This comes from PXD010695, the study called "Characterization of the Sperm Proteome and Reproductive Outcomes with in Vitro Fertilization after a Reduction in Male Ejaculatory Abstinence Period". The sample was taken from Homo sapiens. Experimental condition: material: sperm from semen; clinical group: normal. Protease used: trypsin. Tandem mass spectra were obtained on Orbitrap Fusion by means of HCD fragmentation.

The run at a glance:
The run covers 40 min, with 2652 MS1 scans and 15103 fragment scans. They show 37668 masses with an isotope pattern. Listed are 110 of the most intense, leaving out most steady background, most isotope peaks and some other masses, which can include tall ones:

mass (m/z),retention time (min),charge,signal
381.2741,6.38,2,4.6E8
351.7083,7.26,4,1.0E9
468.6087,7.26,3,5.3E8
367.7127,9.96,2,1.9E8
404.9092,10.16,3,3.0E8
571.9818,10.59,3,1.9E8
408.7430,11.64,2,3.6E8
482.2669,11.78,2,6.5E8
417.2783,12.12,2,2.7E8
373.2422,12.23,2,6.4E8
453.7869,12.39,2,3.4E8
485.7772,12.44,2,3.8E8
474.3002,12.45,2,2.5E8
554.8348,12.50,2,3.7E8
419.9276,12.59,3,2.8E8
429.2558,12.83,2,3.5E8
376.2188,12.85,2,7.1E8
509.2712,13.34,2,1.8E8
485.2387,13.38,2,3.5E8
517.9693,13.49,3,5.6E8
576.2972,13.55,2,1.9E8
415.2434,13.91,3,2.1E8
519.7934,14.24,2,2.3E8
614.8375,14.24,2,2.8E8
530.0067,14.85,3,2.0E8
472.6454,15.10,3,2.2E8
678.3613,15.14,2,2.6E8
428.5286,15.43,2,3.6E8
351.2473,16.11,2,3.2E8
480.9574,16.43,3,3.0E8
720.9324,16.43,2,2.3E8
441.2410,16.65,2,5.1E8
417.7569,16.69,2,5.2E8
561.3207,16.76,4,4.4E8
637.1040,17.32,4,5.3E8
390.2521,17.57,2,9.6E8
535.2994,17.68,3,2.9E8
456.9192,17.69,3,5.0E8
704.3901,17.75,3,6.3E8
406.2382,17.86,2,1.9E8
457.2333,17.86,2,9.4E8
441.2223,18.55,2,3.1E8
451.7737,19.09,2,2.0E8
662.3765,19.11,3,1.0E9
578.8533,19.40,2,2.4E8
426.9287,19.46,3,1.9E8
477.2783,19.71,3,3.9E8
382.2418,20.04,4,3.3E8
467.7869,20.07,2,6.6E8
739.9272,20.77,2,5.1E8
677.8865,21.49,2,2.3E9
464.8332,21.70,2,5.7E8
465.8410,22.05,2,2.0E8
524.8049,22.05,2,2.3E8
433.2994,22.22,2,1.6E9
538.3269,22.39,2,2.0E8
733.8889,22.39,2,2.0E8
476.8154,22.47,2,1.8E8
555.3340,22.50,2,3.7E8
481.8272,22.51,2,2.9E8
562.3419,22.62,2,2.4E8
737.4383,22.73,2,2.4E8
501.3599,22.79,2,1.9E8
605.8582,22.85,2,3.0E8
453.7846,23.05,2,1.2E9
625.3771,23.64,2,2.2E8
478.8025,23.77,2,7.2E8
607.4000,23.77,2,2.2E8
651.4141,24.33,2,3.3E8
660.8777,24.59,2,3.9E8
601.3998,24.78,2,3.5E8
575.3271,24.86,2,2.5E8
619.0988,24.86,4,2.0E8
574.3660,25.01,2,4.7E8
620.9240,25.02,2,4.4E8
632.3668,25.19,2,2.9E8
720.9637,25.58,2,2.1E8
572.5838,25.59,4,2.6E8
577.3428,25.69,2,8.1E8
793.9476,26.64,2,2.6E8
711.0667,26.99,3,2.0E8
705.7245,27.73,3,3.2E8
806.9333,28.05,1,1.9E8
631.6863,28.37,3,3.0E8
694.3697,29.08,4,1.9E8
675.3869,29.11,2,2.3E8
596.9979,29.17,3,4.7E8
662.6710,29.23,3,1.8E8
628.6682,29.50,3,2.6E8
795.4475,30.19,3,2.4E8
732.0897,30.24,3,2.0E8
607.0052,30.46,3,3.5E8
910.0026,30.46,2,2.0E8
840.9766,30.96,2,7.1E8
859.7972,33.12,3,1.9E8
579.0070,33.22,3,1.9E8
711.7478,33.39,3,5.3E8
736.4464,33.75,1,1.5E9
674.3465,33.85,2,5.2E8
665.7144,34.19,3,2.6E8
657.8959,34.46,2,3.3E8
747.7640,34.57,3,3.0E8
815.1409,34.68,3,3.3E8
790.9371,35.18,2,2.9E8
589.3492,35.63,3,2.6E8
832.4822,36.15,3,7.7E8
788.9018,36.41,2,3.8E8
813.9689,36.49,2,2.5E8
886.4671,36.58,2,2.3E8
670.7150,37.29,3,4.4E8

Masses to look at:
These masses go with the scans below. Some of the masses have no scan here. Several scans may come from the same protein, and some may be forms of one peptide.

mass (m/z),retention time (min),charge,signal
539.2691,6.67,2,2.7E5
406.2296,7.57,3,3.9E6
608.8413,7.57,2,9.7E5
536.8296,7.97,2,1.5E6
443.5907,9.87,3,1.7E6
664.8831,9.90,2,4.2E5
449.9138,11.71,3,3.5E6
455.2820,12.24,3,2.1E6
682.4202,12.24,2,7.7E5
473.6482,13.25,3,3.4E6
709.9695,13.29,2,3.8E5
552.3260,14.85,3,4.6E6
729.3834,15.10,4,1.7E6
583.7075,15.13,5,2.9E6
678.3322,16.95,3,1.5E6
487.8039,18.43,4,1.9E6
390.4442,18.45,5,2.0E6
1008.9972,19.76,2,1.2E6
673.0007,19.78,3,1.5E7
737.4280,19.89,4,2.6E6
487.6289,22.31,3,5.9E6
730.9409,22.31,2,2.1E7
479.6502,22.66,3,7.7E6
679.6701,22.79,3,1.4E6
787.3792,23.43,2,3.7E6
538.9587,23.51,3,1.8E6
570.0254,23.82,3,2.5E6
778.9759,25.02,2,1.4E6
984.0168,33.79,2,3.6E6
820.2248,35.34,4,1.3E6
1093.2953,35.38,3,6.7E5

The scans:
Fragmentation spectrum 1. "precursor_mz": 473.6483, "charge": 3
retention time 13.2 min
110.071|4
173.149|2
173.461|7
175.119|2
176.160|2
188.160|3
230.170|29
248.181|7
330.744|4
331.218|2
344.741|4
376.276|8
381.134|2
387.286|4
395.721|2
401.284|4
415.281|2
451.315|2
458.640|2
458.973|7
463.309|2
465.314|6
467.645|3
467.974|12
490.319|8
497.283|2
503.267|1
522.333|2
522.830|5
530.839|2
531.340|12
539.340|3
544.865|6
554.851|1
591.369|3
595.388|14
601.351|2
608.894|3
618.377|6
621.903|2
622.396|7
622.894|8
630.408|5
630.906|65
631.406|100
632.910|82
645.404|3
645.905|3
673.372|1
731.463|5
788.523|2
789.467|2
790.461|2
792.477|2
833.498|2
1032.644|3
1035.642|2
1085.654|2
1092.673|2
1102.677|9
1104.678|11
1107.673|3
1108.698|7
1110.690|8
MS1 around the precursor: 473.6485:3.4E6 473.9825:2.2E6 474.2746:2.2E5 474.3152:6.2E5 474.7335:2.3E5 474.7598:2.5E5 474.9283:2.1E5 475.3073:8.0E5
Peak labels: y1 +R 175.119, y3++ +RK[TMT6plex] 344.741, y4++ +L 401.284, y5++ +Q 465.314, b2 +[TMT6plex]-FL 490.319, b3 +Q 618.377, b4 +L 731.463, b3-NH3 601.351, precursor-H2O+++ 467.645, precursor-NH3+++ 467.974, whole tag 230.170
Putative IDs:
1. [TMT6plex]-FLQLRK[TMT6plex]R (90%)

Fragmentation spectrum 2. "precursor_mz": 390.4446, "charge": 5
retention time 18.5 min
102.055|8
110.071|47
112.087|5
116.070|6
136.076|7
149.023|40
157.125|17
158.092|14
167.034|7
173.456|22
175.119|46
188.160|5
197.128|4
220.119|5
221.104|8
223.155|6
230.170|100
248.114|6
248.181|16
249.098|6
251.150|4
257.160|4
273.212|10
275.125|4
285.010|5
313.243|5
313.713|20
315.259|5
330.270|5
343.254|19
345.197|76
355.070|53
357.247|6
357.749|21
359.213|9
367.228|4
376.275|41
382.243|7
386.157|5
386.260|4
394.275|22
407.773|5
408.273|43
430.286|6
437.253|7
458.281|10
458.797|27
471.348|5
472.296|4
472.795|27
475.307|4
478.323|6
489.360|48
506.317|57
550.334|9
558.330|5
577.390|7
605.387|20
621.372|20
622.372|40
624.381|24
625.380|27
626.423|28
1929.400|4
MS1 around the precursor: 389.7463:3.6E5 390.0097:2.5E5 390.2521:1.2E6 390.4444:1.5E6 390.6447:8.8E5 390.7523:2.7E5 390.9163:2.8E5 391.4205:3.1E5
Peak labels: y1 +K[TMT6plex] 376.275, y2 +L 489.360, y3 +H 626.423, y3++ 313.713, y4++ +H 382.243, b1 +[TMT6plex]-D 345.197, b2 +L 458.281, b3++ +K[TMT6plex] 408.273, b4++ +E 472.795, y2-H2O 471.348, y7-H2O++ 558.330, a2 430.286, imm(E) 102.055, imm(H) 110.071, whole tag 230.170
Putative IDs:
1. [TMT6plex]-DLK[TMT6plex]EIQHHLK[TMT6plex] (99%)

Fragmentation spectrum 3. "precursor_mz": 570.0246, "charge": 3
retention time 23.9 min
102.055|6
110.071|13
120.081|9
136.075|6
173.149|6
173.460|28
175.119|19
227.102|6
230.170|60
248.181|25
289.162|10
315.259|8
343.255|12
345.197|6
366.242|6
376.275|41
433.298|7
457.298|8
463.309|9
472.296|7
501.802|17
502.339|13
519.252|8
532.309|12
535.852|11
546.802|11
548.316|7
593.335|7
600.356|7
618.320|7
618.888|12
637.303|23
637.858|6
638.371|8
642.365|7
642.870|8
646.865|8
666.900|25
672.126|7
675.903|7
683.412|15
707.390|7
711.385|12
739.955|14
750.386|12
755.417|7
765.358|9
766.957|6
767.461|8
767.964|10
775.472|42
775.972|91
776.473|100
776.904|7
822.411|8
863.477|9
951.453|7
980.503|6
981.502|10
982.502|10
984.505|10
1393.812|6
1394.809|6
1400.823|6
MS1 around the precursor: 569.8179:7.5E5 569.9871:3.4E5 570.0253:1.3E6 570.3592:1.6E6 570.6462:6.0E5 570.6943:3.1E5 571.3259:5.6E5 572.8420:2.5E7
Peak labels: y1 +K[TMT6plex] 376.275, y3 +FD 638.371, y6++ +QIK[TMT6plex] 618.888, y7++ +E 683.412, b1 +[TMT6plex]-I 343.255, b2 +E 472.296, b3 +Q 600.356, b5++ +IK[TMT6plex] 535.852, b7++ +FD 666.900, a1 315.259, imm(E) 102.055, imm(F) 120.081, whole tag 230.170
Putative IDs:
1. [TMT6plex]-IEQIK[TMT6plex]FDK[TMT6plex] (99%)

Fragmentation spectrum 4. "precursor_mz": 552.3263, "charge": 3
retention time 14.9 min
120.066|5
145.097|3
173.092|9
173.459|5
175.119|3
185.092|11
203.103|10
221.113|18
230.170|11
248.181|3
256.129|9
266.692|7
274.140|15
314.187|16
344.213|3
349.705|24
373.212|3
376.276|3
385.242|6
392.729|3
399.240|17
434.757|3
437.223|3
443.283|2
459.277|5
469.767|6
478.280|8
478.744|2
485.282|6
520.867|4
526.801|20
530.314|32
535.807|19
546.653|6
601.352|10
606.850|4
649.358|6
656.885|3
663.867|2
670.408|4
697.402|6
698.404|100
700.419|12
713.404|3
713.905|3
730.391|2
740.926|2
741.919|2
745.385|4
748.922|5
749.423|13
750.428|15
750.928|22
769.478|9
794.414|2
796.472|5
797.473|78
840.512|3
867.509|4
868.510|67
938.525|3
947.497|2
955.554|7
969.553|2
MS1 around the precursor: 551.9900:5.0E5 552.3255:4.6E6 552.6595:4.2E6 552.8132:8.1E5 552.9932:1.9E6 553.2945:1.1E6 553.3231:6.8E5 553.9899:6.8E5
Peak labels: y1 +K[TMT6plex] 376.276, y2++ +R 266.692, y7 955.554, y7++ 478.280, y10++ +SAV 606.850, b1 +[TMT6plex]-N 344.213, b2 +V 443.283, b3 +S 530.314, b4 +A 601.352, b5 +V 700.419, b6 +P 797.473, y5-NH3++ 392.729, y7-NH3 938.525, y7-NH3++ 469.767, a6 769.478, precursor-NH3+++ 546.653, whole tag 230.170
Putative IDs:
1. [TMT6plex]-NVSAVPGPGDRK[TMT6plex] (99%)

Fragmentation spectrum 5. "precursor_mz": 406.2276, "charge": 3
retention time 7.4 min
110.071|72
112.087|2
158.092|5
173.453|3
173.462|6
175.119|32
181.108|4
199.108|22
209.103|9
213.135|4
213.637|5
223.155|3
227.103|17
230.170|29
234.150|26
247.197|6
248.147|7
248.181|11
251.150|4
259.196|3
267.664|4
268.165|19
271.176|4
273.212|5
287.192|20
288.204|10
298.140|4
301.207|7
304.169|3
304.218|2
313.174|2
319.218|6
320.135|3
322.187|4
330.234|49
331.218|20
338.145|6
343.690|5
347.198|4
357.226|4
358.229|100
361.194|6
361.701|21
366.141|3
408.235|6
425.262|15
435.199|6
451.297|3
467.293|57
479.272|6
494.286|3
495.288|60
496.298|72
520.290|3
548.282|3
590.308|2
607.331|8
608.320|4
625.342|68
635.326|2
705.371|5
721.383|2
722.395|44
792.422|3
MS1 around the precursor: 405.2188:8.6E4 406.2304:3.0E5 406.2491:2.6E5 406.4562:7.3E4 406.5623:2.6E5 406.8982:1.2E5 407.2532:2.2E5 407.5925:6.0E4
Peak labels: y1 +R 175.119, y2 +L 288.204, y3 +H 425.262, y3++ 213.135, y4 +A 496.298, y5 +E 625.342, y5++ 313.174, y6 +P 722.395, y6++ 361.701, b1 +[TMT6plex]-G 287.192, b2 +A 358.229, b3 +H 495.288, b3++ 248.147, b5 +PE 721.383, b5++ 361.194, b6 +A 792.422, y1-NH3 158.092, y2-NH3 271.176, y3-NH3 408.235, y4-NH3 479.272, y5-H2O 607.331, y5-NH3 608.320, y5-H2O++ 304.169, y6-NH3 705.371, a1 259.196, a2 330.234, a3 467.293, int. AH-CO 181.108, int. PE-CO 199.108, int. AH 209.103, int. HL-CO 223.155, int. PE 227.103, int. HL 251.150, int. PEA 298.140, int. EAH-H2O 320.135, int. AHL 322.187, int. EAH 338.145, int. AHPE 435.199, int. PEAHL 548.282, imm(H) 110.071, imm(R-NH3) 112.087, whole tag 230.170
Putative IDs:
1. [TMT6plex]-GAHPEAHLR (90%)

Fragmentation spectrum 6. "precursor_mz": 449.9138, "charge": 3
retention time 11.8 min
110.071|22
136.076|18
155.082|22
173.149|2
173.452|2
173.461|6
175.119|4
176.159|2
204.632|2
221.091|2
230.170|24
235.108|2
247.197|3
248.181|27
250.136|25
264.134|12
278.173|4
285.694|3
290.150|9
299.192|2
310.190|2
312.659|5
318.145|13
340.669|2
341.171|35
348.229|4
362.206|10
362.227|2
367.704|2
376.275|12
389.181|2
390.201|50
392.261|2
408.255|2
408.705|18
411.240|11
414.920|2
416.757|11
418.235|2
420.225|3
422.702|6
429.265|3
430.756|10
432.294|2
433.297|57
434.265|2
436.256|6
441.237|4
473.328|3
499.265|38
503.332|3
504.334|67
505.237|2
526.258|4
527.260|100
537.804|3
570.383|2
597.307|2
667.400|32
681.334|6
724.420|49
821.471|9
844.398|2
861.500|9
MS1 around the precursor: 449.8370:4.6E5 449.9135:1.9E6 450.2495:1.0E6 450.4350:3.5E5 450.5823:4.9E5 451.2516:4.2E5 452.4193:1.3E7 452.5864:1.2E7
Peak labels: y1 +K[TMT6plex] 376.275, y2 +G 433.297, y3 +A 504.334, y4 +Y 667.400, y5 +G 724.420, y6 +P 821.471, y6++ 411.240, b1 +[TMT6plex]-C[Carbamidomethyl] 390.201, b2 +H 527.260, b2++ 264.134, b3++ +P 312.659, b4 +G 681.334, b4++ 341.171, b5 +Y 844.398, b5++ 422.702, a1 362.206, a2 499.265, int. PG 155.082, int. GY 221.091, int. YA 235.108, int. PGY 318.145, int. PGYA 389.181, imm(H) 110.071, imm(Y) 136.076, whole tag 230.170
Putative IDs:
1. [TMT6plex]-C[Carbamidomethyl]HPGYAGK[TMT6plex] (99%)

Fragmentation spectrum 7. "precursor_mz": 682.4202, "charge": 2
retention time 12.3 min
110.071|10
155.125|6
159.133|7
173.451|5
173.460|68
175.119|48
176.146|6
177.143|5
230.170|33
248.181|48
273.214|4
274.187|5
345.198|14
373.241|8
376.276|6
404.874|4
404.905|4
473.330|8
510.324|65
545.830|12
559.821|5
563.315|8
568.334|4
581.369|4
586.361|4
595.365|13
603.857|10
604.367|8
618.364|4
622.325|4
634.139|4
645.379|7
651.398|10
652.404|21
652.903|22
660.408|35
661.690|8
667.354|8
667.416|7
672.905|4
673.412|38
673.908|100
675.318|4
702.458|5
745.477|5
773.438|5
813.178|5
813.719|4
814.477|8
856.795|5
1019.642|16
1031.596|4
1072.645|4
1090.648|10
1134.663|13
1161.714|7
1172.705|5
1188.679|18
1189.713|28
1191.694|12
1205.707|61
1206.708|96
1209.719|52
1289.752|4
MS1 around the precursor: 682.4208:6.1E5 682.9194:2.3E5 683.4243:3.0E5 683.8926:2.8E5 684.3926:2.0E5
Peak labels: y1 +R 175.119, y2 +V 274.187, y5 +STT 563.315, y7 +K[TMT6plex]V 1019.642, y7++ 510.324, b1 +[TMT6plex]-D 345.198, b2 +K[TMT6plex] 702.458, b6 1090.648, b6++ 545.830, b7 +V 1189.713, b7++ 595.365, b6-H2O 1072.645, b7-NH3 1172.705, b7-H2O++ 586.361, precursor-H2O++ 673.412, precursor-NH3++ 673.908, whole tag 230.170
Putative IDs:
1. [TMT6plex]-DK[TMT6plex]VSTTVR (90%)

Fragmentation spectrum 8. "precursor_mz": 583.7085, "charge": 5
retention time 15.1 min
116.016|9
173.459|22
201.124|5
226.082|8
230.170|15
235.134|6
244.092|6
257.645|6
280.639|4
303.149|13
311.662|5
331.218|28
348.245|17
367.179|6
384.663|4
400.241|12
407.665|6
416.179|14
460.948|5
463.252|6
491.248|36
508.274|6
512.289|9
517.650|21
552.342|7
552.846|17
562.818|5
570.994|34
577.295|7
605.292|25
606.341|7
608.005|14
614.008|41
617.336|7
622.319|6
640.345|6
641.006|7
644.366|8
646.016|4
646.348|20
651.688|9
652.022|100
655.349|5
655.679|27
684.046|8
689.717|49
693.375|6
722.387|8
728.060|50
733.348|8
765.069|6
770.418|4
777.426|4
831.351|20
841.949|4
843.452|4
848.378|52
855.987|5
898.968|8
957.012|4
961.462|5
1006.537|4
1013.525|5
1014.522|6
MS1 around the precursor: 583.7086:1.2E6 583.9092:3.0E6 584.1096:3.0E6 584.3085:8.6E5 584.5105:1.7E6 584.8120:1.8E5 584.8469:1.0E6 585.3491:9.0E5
Peak labels: y4 770.418, y6++ +PR 512.289, y7+++ +K[TMT6plex] 460.948, y9+++ +GL 517.650, y10++ +C[Carbamidomethyl] 855.987, y10+++ 570.994, y11+++ +E 614.008, y12+++ +N 652.022, y13+++ +L 689.717, y14+++ +D 728.060, b1 +[TMT6plex]-T 331.218, b2 +C[Carbamidomethyl] 491.248, b3 +N 605.292, b4 +Q 733.348, b5 +D 848.378, b6 +L 961.462, y6-NH3 1006.537, b5-NH3 831.351, a2 463.252, a3 577.295, int. QD 244.092, whole tag 230.170
Putative IDs:
1. [TMT6plex]-TC[Carbamidomethyl]NQDLNEC[Carbamidomethyl]GLK[TMT6plex]PRPC[Carbamidomethyl]K[TMT6plex]H (99%)

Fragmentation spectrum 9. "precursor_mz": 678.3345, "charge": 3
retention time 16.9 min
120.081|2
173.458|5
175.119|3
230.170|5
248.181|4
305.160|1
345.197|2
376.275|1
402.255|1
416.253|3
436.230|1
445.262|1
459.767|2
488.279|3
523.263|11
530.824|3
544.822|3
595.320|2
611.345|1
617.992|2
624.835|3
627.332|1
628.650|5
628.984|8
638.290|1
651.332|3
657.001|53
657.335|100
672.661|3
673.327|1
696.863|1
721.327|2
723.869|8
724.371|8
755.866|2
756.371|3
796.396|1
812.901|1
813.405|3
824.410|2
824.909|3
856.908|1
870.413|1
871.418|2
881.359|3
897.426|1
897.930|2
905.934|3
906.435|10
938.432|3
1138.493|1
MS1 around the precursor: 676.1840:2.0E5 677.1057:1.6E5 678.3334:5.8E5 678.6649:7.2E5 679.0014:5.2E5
Peak labels: y1 +R 175.119, y4 +GGF 436.230, y5 +S 523.263, y6 +D 638.290, b1 +[TMT6plex]-D 345.197, b3++ +K[TMT6plex]E 416.253, b4++ +S 459.767, b5++ +G 488.279, b6++ +I 544.822, b7++ +C[Carbamidomethyl] 624.835, b9++ +M[Oxidation]D 755.866, y2-NH3 305.160, y7-CH4SO 721.327, y8-CH4SO 881.359, y11-CH4SO 1138.493, precursor-CH4SO+++ 657.001, precursor-NH3+++ 672.661, imm(F) 120.081, whole tag 230.170, precursor-CH4SO+++ iso1 657.335, b9++ iso1 756.371
Putative IDs:
1. [TMT6plex]-DK[TMT6plex]ESGIC[Carbamidomethyl]M[Oxidation]DSGGFR (90%)

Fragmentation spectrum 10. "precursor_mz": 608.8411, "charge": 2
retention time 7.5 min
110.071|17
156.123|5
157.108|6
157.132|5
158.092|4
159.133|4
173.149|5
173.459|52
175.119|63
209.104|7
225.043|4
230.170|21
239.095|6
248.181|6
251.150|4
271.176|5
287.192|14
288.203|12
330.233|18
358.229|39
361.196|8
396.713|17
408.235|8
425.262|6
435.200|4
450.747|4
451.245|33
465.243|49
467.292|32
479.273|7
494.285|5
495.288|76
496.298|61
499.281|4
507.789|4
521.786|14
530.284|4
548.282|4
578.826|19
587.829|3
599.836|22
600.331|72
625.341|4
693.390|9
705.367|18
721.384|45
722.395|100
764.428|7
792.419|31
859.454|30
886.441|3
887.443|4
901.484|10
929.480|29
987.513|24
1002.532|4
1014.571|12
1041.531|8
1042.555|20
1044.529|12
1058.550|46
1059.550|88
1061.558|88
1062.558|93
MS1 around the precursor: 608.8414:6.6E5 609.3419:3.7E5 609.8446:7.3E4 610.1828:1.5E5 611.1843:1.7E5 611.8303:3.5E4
The same neutral mass as scan 5, in a different charge state and at about the same time. Shared peaks include scan 5's b5++, b6, y1, y2, y3, y4, y5 and y6.
Peak labels: y1 +R 175.119, y2 +L 288.203, y3 +H 425.262, y4 +A 496.298, y5 +E 625.341, y6 +P 722.395, y7 +H 859.454, b1 +[TMT6plex]-G 287.192, b2 +A 358.229, b3 +H 495.288, b5 +PE 721.384, b5++ 361.196, b6 +A 792.419, b6++ 396.713, b7 +H 929.480, b7++ 465.243, b8 +L 1042.555, b8++ 521.786, y1-H2O 157.108, y1-NH3 158.092, y2-NH3 271.176, y3-NH3 408.235, y4-NH3 479.273, y6-NH3 705.367, a2 330.233, a3 467.292, a5 693.390, a6 764.428, a7 901.484, a8 1014.571, precursor-H2O++ 599.836, precursor-NH3++ 600.331, int. AH 209.104, int. HL 251.150, int. AHPE 435.200, int. PEAHL 548.282, imm(H) 110.071, whole tag 230.170
Putative IDs:
1. [TMT6plex]-GAHPEAHLR (99%)

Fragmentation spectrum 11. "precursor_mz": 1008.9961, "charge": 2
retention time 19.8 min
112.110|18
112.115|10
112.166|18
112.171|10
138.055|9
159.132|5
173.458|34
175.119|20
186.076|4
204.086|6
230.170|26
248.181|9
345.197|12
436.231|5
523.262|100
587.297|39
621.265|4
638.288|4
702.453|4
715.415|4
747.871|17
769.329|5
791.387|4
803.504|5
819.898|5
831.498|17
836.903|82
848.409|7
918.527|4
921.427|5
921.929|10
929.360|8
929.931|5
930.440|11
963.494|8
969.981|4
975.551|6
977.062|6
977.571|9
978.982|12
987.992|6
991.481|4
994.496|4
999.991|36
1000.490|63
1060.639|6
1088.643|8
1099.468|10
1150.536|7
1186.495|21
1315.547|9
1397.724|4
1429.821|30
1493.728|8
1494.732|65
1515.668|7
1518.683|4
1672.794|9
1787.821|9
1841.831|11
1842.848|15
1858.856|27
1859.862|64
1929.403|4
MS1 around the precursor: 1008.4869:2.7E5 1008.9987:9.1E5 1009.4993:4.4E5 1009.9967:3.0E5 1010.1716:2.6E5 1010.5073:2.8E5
Relative to scan 9, this peptide measures about 16.00 Da lighter. Recurring here: that scan's b1, y1, y4, y5 and y6. Shifted by that mass, divided by the ion's charge: that scan's b9++ to 747.871.
Peak labels: y1 +R 175.119, y4 +GGF 436.231, y5 +S 523.262, y6 +D 638.288, y7 +M 769.329, y8 +C[Carbamidomethyl] 929.360, y10 +GI 1099.468, y11 +S 1186.495, y12 +E 1315.547, y13 +K[TMT6plex] 1672.794, y13++ 836.903, b1 +[TMT6plex]-D 345.197, b2 +K[TMT6plex] 702.453, b3 +E 831.498, b4 +S 918.527, b5 +G 975.551, b6 +I 1088.643, b9 +C[Carbamidomethyl]MD 1494.732, b9++ 747.871, b10++ +S 791.387, b11++ +G 819.898, b12++ +G 848.409, y6-NH3 621.265, a3 803.504, a6 1060.639, precursor-H2O++ 999.991, precursor-NH3++ 1000.490, whole tag 230.170
Putative IDs:
1. [TMT6plex]-DK[TMT6plex]ESGIC[Carbamidomethyl]MDSGGFR (99%)

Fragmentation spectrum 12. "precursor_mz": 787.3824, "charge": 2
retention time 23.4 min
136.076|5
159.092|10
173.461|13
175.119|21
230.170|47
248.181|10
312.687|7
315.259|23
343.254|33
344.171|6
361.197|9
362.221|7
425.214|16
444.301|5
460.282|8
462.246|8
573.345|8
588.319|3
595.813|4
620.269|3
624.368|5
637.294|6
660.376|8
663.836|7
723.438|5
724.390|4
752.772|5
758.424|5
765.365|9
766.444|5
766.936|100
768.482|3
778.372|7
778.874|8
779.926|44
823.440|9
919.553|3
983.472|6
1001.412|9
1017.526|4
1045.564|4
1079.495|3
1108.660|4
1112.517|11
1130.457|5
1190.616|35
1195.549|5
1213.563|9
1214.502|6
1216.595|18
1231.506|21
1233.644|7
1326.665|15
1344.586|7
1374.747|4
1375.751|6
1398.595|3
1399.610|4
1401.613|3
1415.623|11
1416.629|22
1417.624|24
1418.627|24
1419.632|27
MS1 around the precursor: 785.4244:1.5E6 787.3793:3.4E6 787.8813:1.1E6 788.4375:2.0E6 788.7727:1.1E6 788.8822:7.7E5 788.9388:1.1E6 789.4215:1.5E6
Peak labels: y1 +R 175.119, y2 +W 361.197, y3 +T 462.246, y7 1001.412, y8 +E 1130.457, y9 +T 1231.506, b1 +[TMT6plex]-L 343.254, b2 +T 444.301, b3 +E 573.345, b4 +S 660.376, b5 +Y 823.440, b6 +C[Carbamidomethyl] 983.472, b7 +E 1112.517, b8 +T 1213.563, y2-NH3 344.171, b8-H2O 1195.549, a1 315.259, precursor-H2O++ 778.372, imm(Y) 136.076, imm(W) 159.092, whole tag 230.170, precursor-H2O++ iso1 778.874
Putative IDs:
1. [TMT6plex]-LTESYC[Carbamidomethyl]ETWR (99%)

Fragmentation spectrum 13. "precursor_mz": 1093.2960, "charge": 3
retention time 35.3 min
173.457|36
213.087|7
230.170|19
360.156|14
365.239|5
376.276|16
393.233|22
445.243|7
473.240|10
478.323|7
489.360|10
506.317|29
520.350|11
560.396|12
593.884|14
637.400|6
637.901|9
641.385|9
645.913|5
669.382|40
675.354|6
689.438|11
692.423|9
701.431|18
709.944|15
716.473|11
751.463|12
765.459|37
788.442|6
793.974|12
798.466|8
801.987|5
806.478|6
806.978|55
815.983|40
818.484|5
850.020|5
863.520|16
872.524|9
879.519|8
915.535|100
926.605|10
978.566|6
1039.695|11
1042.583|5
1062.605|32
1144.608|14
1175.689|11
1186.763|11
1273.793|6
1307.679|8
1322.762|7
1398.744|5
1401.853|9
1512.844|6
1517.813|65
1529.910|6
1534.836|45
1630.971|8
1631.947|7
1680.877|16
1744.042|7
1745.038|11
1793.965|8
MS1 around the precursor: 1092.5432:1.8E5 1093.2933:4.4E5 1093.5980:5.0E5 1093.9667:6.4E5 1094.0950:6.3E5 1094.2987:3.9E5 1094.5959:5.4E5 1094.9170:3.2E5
Peak labels: y1 +K[TMT6plex] 376.276, y2 +L 489.360, y3 +A 560.396, y4 +E 689.438, y5 +E 818.484, y6 +P 915.535, y7 +F 1062.605, y8 +L 1175.689, y9 +F 1322.762, y11 +PD 1534.836, b2 +[TMT6plex]-EK[TMT6plex] 716.473, b4 +PI 926.605, b5 +I 1039.695, b5++ 520.350, b6 +F 1186.763, b6++ 593.884, b7 +S 1273.793, b7++ 637.400, b8 +Q 1401.853, b8++ 701.431, b9 +Q 1529.910, b9++ 765.459, b10 +T 1630.971, b10++ 815.983, b11 +L 1744.042, b11++ 872.524, b13++ +PD 978.566, y11-NH3 1517.813, b8-H2O++ 692.423, b10-H2O++ 806.978, b11-H2O++ 863.520, int. PD 213.087, int. PDF 360.156, int. LPDF 473.240, whole tag 230.170, b7++ iso1 637.901, b11 iso1 1745.038
Putative IDs:
1. [TMT6plex]-EK[TMT6plex]PIIFSQQTLPDFLFPEEALK[TMT6plex] (99%)

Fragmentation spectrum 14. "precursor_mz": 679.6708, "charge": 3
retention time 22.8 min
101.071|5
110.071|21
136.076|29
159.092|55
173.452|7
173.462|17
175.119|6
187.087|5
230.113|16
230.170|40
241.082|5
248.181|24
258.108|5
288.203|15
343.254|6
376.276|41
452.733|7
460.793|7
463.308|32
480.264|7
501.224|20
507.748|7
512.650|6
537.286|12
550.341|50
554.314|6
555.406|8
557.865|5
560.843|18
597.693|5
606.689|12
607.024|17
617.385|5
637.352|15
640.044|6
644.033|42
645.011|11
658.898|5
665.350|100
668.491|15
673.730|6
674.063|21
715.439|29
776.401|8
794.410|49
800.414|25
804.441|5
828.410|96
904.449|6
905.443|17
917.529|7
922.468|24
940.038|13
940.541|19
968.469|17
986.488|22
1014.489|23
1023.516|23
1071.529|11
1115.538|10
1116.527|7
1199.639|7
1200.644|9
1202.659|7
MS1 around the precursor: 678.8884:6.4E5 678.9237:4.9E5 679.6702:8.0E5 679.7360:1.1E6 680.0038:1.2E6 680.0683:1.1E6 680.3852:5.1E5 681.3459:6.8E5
Peak labels: y1 +K[TMT6plex] 376.276, y2 +S 463.308, y3 +S 550.341, y5 +ED 794.410, y6 +Q 922.468, y7 +T 1023.516, b2 +[TMT6plex]-SY 480.264, b3 +G 537.286, b4 +Q 665.350, b5 +Y 828.410, b6 +W 1014.489, b7 +T 1115.538, y5-H2O 776.401, y6-NH3 905.443, y6-H2O++ 452.733, a4 637.352, a5 800.414, a6 986.488, int. TQ 230.113, int. QE 258.108, imm(Q) 101.071, imm(Y) 136.076, imm(W) 159.092, whole tag 230.170
Putative IDs:
1. [TMT6plex]-SYGQYWTQEDSSK[TMT6plex] (99%)

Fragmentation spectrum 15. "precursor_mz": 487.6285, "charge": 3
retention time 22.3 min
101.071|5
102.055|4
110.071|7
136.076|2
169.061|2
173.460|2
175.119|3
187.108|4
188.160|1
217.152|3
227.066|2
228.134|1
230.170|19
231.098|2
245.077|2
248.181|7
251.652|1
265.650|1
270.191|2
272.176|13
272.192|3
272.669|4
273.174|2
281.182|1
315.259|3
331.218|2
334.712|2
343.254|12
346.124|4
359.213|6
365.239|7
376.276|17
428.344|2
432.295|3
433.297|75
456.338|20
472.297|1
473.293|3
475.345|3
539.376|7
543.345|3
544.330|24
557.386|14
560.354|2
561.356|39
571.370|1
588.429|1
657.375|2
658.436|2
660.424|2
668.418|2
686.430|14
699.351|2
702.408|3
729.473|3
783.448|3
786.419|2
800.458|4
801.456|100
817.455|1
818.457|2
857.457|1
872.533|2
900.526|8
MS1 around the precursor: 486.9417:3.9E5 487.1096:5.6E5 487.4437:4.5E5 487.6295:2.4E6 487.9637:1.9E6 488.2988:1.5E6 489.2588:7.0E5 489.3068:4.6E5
Peak labels: y1 +K[TMT6plex] 376.276, y2 +G 433.297, y2++ 217.152, y3 +Q 561.356, y3++ 281.182, y4 +V 660.424, b1 +[TMT6plex]-L 343.254, b2 +I 456.338, b3 +T 557.386, b4 +E 686.430, b5 +D 801.456, b6 +V 900.526, y3-H2O 543.345, y3-NH3 544.330, y3-NH3++ 272.669, b3-H2O 539.376, b4-H2O 668.418, b5-H2O 783.448, a1 315.259, a2 428.344, a4 658.436, a6 872.533, int. ED-H2O 227.066, int. VQ 228.134, int. TE 231.098, int. ED 245.077, int. TED 346.124, imm(Q) 101.071, imm(E) 102.055, whole tag 230.170
Putative IDs:
1. [TMT6plex]-LITEDVQGK[TMT6plex] (99%)

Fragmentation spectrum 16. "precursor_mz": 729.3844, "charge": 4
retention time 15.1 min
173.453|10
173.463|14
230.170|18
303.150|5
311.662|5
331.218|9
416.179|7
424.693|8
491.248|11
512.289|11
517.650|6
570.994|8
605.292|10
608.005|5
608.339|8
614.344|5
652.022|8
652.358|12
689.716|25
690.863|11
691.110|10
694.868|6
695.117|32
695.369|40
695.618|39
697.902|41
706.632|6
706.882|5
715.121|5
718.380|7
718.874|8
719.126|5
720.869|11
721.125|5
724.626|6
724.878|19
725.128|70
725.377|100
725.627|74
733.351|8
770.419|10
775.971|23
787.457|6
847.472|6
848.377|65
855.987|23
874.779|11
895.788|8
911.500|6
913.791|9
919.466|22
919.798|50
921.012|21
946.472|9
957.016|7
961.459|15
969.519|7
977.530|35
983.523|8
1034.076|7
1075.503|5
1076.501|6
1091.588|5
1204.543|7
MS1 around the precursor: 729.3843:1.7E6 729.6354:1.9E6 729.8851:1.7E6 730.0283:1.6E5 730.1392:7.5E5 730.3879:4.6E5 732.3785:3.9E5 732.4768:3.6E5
The same neutral mass as scan 8, in a different charge state and at about the same time. The peaks in common include that scan's b6, y4, y6++, y9+++, y10++, y10+++, y12+++ and y13+++.
Peak labels: y4 770.419, y6++ +PR 512.289, y9++ +GLK[TMT6plex] 775.971, y9+++ 517.650, y10++ +C[Carbamidomethyl] 855.987, y10+++ 570.994, y12++ +NE 977.530, y12+++ 652.022, y13++ +L 1034.076, y13+++ 689.716, y14++ +D 1091.588, b1 +[TMT6plex]-T 331.218, b2 +C[Carbamidomethyl] 491.248, b3 +N 605.292, b4 +Q 733.351, b5 +D 848.377, b6 +L 961.459, b7 +N 1075.503, b8 +E 1204.543, b12++ 946.472, y10-NH3++ 847.472, y11-H2O++ 911.500, precursor-H2O++++ 724.878, precursor-NH3++++ 725.128, whole tag 230.170, y12+++ iso1 652.358, precursor-NH3++++ iso1 725.377, precursor-NH3++++ iso2 725.627, b7 iso1 1076.501
Putative IDs:
1. [TMT6plex]-TC[Carbamidomethyl]NQDLNEC[Carbamidomethyl]GLK[TMT6plex]PRPC[Carbamidomethyl]K[TMT6plex]H (99%)

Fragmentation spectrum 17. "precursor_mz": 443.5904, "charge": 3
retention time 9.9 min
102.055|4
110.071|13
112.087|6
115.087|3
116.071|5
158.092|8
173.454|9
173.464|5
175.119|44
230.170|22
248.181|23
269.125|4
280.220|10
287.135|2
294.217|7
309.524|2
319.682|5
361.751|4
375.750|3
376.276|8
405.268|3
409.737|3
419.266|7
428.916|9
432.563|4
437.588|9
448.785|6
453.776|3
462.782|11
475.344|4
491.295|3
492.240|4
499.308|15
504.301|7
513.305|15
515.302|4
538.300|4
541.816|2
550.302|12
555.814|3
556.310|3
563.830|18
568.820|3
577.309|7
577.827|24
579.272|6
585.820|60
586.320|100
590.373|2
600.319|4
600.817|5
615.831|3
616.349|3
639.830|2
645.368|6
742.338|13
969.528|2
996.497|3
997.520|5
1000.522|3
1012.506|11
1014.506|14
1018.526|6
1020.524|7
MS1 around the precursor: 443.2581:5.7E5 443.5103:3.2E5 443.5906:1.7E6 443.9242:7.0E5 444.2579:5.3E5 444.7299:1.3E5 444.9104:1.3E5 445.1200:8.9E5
Peak labels: y1 +R 175.119, y4 +STE 492.240, y5 +S 579.272, y6 +Y 742.338, b1++ +[TMT6plex]-K[TMT6plex] 294.217, b2++ +Y 375.750, b3++ +S 419.266, b4++ +S 462.782, b5++ +T 513.305, b6++ +E 577.827, y1-NH3 158.092, y2-NH3 287.135, b4-H2O++ 453.776, b5-H2O++ 504.301, b6-H2O++ 568.820, precursor-H2O+++ 437.588, imm(E) 102.055, imm(R-NH3) 112.087, whole tag 230.170
Putative IDs:
1. [TMT6plex]-K[TMT6plex]YSSTER (99%)

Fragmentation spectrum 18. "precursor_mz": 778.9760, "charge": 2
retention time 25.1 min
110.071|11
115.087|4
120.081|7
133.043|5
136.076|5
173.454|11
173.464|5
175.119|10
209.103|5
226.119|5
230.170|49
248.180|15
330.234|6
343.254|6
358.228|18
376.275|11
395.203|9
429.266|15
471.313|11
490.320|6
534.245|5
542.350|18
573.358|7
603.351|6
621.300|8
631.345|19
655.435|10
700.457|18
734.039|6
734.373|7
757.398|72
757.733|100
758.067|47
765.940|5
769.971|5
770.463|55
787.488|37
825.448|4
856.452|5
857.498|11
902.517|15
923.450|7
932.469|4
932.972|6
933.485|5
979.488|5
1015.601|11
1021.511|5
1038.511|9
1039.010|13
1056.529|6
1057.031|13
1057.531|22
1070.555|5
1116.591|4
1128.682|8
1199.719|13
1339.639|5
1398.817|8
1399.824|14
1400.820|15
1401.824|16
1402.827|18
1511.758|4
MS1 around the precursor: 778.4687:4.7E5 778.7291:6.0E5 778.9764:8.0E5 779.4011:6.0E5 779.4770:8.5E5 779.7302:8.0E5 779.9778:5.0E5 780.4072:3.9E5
Peak labels: y1 +K[TMT6plex] 376.275, y2 +N 490.320, y4 +PL 700.457, y5 +S 787.488, y6 +D 902.517, y7 +L 1015.601, y8 +L 1128.682, y9 +A 1199.719, b1 +[TMT6plex]-Q 358.228, b2 +A 429.266, b3 +L 542.350, b4 +L 655.435, b5 +D 770.463, b6 +S 857.498, a1 330.234, precursor-H2O++ 769.971, whole tag 230.170
Putative IDs:
1. [TMT6plex]-QALLDSPLNK[TMT6plex] (99%)

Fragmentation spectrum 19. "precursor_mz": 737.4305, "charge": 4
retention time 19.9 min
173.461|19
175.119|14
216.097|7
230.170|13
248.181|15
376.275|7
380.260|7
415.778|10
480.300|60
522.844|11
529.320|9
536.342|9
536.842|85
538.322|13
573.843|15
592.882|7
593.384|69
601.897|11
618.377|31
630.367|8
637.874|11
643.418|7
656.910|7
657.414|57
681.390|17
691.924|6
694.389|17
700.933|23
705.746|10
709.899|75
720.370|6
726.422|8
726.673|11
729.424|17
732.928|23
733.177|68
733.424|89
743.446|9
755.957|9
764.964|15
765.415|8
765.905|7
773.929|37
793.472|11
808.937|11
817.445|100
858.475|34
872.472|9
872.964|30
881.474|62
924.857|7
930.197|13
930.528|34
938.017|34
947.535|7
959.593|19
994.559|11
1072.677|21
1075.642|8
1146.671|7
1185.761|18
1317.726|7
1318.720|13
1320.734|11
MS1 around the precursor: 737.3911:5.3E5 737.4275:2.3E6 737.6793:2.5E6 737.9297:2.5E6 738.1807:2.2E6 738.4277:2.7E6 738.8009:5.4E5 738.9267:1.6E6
Peak labels: y1 +R 175.119, y8 1075.642, y8++ 538.322, y9 +A 1146.671, y9++ 573.843, y10++ +Q 637.874, y11++ +S 681.390, y12++ +G 709.899, y13++ +Q 773.929, y14++ +S 817.445, y15++ +Q 881.474, y16++ +L 938.017, y17++ +L 994.559, b3++ +[TMT6plex]-K[TMT6plex]TA 380.260, b4++ +A 415.778, b5 +E 959.593, b5++ 480.300, b6 +L 1072.677, b6++ 536.842, b7 +L 1185.761, b7++ 593.384, b8++ +Q 657.414, b9++ +S 700.933, b10++ +Q 764.964, b11++ +G 793.472, y8-H2O++ 529.320, y13-NH3++ 765.415, y14-NH3++ 808.937, y15-H2O++ 872.472, y15-NH3++ 872.964, b9-H2O++ 691.924, b10-H2O++ 755.957, precursor-H2O++++ 732.928, precursor-NH3++++ 733.177, int. QS 216.097, whole tag 230.170, precursor-NH3++++ iso1 733.424
Putative IDs:
1. [TMT6plex]-K[TMT6plex]TAAELLQSQGSQAGGSQTLK[TMT6plex]R (99%)

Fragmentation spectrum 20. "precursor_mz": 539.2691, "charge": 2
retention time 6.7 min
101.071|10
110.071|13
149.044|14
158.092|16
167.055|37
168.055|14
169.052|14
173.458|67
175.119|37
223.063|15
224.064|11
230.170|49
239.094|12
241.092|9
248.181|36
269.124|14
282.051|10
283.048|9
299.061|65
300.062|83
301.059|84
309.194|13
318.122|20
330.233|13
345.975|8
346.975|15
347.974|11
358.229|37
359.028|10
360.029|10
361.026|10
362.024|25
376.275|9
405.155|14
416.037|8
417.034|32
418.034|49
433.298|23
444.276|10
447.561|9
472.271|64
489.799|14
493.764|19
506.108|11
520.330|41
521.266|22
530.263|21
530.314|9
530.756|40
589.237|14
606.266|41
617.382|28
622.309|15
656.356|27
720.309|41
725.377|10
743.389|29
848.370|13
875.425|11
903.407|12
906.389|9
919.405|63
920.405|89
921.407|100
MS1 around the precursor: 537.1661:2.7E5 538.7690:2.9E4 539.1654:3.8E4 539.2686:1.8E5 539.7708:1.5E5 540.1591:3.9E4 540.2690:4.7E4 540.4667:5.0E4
Peak labels: y1 +R 175.119, y5 606.266, y6 +N 720.309, b1 +[TMT6plex]-Q 358.229, b2 +N 472.271, b4 +PS 656.356, b5 +S 743.389, y1-NH3 158.092, y2-NH3 318.122, y3-NH3 405.155, y5-NH3 589.237, b5-H2O 725.377, a1 330.233, a2 444.276, precursor-H2O++ 530.263, precursor-NH3++ 530.756, imm(Q) 101.071, whole tag 230.170
Putative IDs:
1. [TMT6plex]-QNPSSC[Carbamidomethyl]R (98%)

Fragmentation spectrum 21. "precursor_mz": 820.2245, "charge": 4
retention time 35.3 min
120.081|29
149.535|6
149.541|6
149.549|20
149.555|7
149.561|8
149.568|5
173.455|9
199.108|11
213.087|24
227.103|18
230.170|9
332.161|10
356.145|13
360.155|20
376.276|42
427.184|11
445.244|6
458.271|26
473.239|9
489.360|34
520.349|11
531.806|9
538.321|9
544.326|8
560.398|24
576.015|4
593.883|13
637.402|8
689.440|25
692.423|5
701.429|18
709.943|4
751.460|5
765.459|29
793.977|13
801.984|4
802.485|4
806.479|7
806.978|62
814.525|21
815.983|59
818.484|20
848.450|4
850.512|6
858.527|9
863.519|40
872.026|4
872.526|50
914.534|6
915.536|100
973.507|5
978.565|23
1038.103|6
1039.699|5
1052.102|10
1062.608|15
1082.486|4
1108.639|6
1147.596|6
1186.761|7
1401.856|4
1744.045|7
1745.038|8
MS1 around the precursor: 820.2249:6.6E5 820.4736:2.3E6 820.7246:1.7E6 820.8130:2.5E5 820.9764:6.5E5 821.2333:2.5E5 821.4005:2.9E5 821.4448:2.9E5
Same neutral mass as scan 13, at another charge and at about the same time. Recurring here: scan 13's b13++, y1, y2, y3, y4, y5, y6 and y7.
Peak labels: y1 +K[TMT6plex] 376.276, y2 +L 489.360, y3 +A 560.398, y4 +E 689.440, y5 +E 818.484, y6 +P 915.536, y6++ 458.271, y7 +F 1062.608, y7++ 531.806, b5 1039.699, b5++ 520.349, b6 +F 1186.761, b6++ 593.883, b7++ +S 637.402, b8 +Q 1401.856, b8++ 701.429, b9++ +Q 765.459, b10++ +T 815.983, b11 +L 1744.045, b11++ 872.526, b13++ +PD 978.565, b14++ +F 1052.102, b15++ +L 1108.639, b8-H2O++ 692.423, b10-H2O++ 806.978, b11-H2O++ 863.519, int. PE-CO 199.108, int. PD 213.087, int. PE 227.103, int. PEE 356.145, int. PDF 360.155, int. PEEA 427.184, int. LPDF 473.239, imm(F) 120.081, whole tag 230.170, b11 iso1 1745.038
Putative IDs:
1. [TMT6plex]-EK[TMT6plex]PIIFSQQTLPDFLFPEEALK[TMT6plex] (99%)

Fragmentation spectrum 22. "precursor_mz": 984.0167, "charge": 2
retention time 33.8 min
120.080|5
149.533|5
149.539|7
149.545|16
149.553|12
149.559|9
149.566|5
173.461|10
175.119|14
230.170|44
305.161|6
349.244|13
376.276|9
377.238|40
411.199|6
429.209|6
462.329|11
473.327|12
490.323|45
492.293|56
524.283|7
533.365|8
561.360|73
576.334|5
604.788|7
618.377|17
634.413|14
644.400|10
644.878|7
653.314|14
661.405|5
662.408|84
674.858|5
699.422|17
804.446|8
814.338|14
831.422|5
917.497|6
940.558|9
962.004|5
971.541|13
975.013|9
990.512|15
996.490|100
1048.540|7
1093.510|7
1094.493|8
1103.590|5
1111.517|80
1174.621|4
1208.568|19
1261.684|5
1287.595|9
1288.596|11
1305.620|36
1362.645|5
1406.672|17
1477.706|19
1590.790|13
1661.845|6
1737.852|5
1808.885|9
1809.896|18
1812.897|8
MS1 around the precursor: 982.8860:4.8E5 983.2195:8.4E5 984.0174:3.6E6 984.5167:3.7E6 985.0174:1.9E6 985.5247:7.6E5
Peak labels: y1 +R 175.119, y4 +AVF 492.293, y9 996.490, y10 +N[Deamidated] 1111.517, y11 +P 1208.568, y11++ 604.788, y12 +P 1305.620, y12++ 653.314, y13 +T 1406.672, y14 +A 1477.706, y15 +L 1590.790, b1 +[TMT6plex]-F 377.238, b2 +L 490.323, b3 +A 561.360, b4 +T 662.408, b7 +PPN[Deamidated] 971.541, y2-NH3 305.161, y10-H2O 1093.510, y10-NH3 1094.493, y12-NH3 1288.596, b4-H2O 644.400, a1 349.244, a2 462.329, a3 533.365, a4 634.413, precursor-H2O++ 975.013, imm(F) 120.080, whole tag 230.170
Putative IDs:
1. [TMT6plex]-FLATPPN[Deamidated]GNFADAVFR (99%)

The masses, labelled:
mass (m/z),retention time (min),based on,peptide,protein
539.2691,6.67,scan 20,[TMT6plex]-QNPSSC[Carbamidomethyl]R,ALMS1
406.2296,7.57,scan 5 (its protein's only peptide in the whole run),[TMT6plex]-GAHPEAHLR,AMDHD2 (rests on one peptide)
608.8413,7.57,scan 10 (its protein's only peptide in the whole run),[TMT6plex]-GAHPEAHLR,AMDHD2 (rests on one peptide)
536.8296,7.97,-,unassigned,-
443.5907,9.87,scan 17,[TMT6plex]-K[TMT6plex]YSSTER,DNAJC13
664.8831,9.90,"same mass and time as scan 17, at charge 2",[TMT6plex]-K[TMT6plex]YSSTER,DNAJC13
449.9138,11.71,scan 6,[TMT6plex]-C[Carbamidomethyl]HPGYAGK[TMT6plex],NPNT
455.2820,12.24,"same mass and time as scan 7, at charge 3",[TMT6plex]-DK[TMT6plex]VSTTVR,DNAJC13
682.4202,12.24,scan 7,[TMT6plex]-DK[TMT6plex]VSTTVR,DNAJC13
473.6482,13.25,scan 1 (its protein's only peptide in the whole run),[TMT6plex]-FLQLRK[TMT6plex]R,TLR7 (rests on one peptide)
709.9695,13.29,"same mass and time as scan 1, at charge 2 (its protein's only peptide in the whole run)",[TMT6plex]-FLQLRK[TMT6plex]R,TLR7 (rests on one peptide)
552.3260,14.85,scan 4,[TMT6plex]-NVSAVPGPGDRK[TMT6plex],ALMS1
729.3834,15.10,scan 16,[TMT6plex]-TC[Carbamidomethyl]NQDLNEC[Carbamidomethyl]GLK[TMT6plex]PRPC[Carbamidomethyl]K[TMT6plex]H,NPNT
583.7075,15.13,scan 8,[TMT6plex]-TC[Carbamidomethyl]NQDLNEC[Carbamidomethyl]GLK[TMT6plex]PRPC[Carbamidomethyl]K[TMT6plex]H,NPNT
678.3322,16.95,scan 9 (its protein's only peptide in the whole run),[TMT6plex]-DK[TMT6plex]ESGIC[Carbamidomethyl]M[Oxidation]DSGGFR,SCRN2 (rests on one peptide)
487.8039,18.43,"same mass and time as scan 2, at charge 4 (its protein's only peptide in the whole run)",[TMT6plex]-DLK[TMT6plex]EIQHHLK[TMT6plex],SH3GL1 (rests on one peptide)
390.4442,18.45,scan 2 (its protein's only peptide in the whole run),[TMT6plex]-DLK[TMT6plex]EIQHHLK[TMT6plex],SH3GL1 (rests on one peptide)
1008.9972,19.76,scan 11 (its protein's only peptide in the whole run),[TMT6plex]-DK[TMT6plex]ESGIC[Carbamidomethyl]MDSGGFR,SCRN2 (rests on one peptide)
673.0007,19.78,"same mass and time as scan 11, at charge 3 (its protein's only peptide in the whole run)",[TMT6plex]-DK[TMT6plex]ESGIC[Carbamidomethyl]MDSGGFR,SCRN2 (rests on one peptide)
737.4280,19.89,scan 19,[TMT6plex]-K[TMT6plex]TAAELLQSQGSQAGGSQTLK[TMT6plex]R,SEPTIN6
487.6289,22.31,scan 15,[TMT6plex]-LITEDVQGK[TMT6plex],RPS3A
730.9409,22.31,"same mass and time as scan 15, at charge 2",[TMT6plex]-LITEDVQGK[TMT6plex],RPS3A
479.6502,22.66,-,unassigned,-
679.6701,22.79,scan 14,[TMT6plex]-SYGQYWTQEDSSK[TMT6plex],ALMS1
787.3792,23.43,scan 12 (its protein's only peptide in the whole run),[TMT6plex]-LTESYC[Carbamidomethyl]ETWR,COL18A1 (rests on one peptide)
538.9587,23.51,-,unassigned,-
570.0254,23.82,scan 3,[TMT6plex]-IEQIK[TMT6plex]FDK[TMT6plex],ALMS1
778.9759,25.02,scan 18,[TMT6plex]-QALLDSPLNK[TMT6plex],ALMS1
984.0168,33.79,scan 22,[TMT6plex]-FLATPPN[Deamidated]GNFADAVFR,DNAJC13
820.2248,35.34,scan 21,[TMT6plex]-EK[TMT6plex]PIIFSQQTLPDFLFPEEALK[TMT6plex],ALMS1
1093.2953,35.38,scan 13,[TMT6plex]-EK[TMT6plex]PIIFSQQTLPDFLFPEEALK[TMT6plex],ALMS1

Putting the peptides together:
- Scans 3, 4, 13, 14, 18, 20 and 21: 6 peptides of Centrosome-associated protein ALMS1 (ALMS1, Q8TCU4). These scans cover residues 393-405, 912-933, 1407-1418, 1630-1639, 2617-2623 and 3711-3718 of its 4168 residues.
- Scans 6, 8 and 16: 2 peptides of Nephronectin (NPNT, Q6UXI9). These scans cover residues 77-102 of its 565 residues.
- Scans 7, 17 and 22: 3 peptides of DnaJ homolog subfamily C member 13 (DNAJC13, O75165). These scans cover residues 305-311, 361-376 and 1936-1943 of its 2243 residues.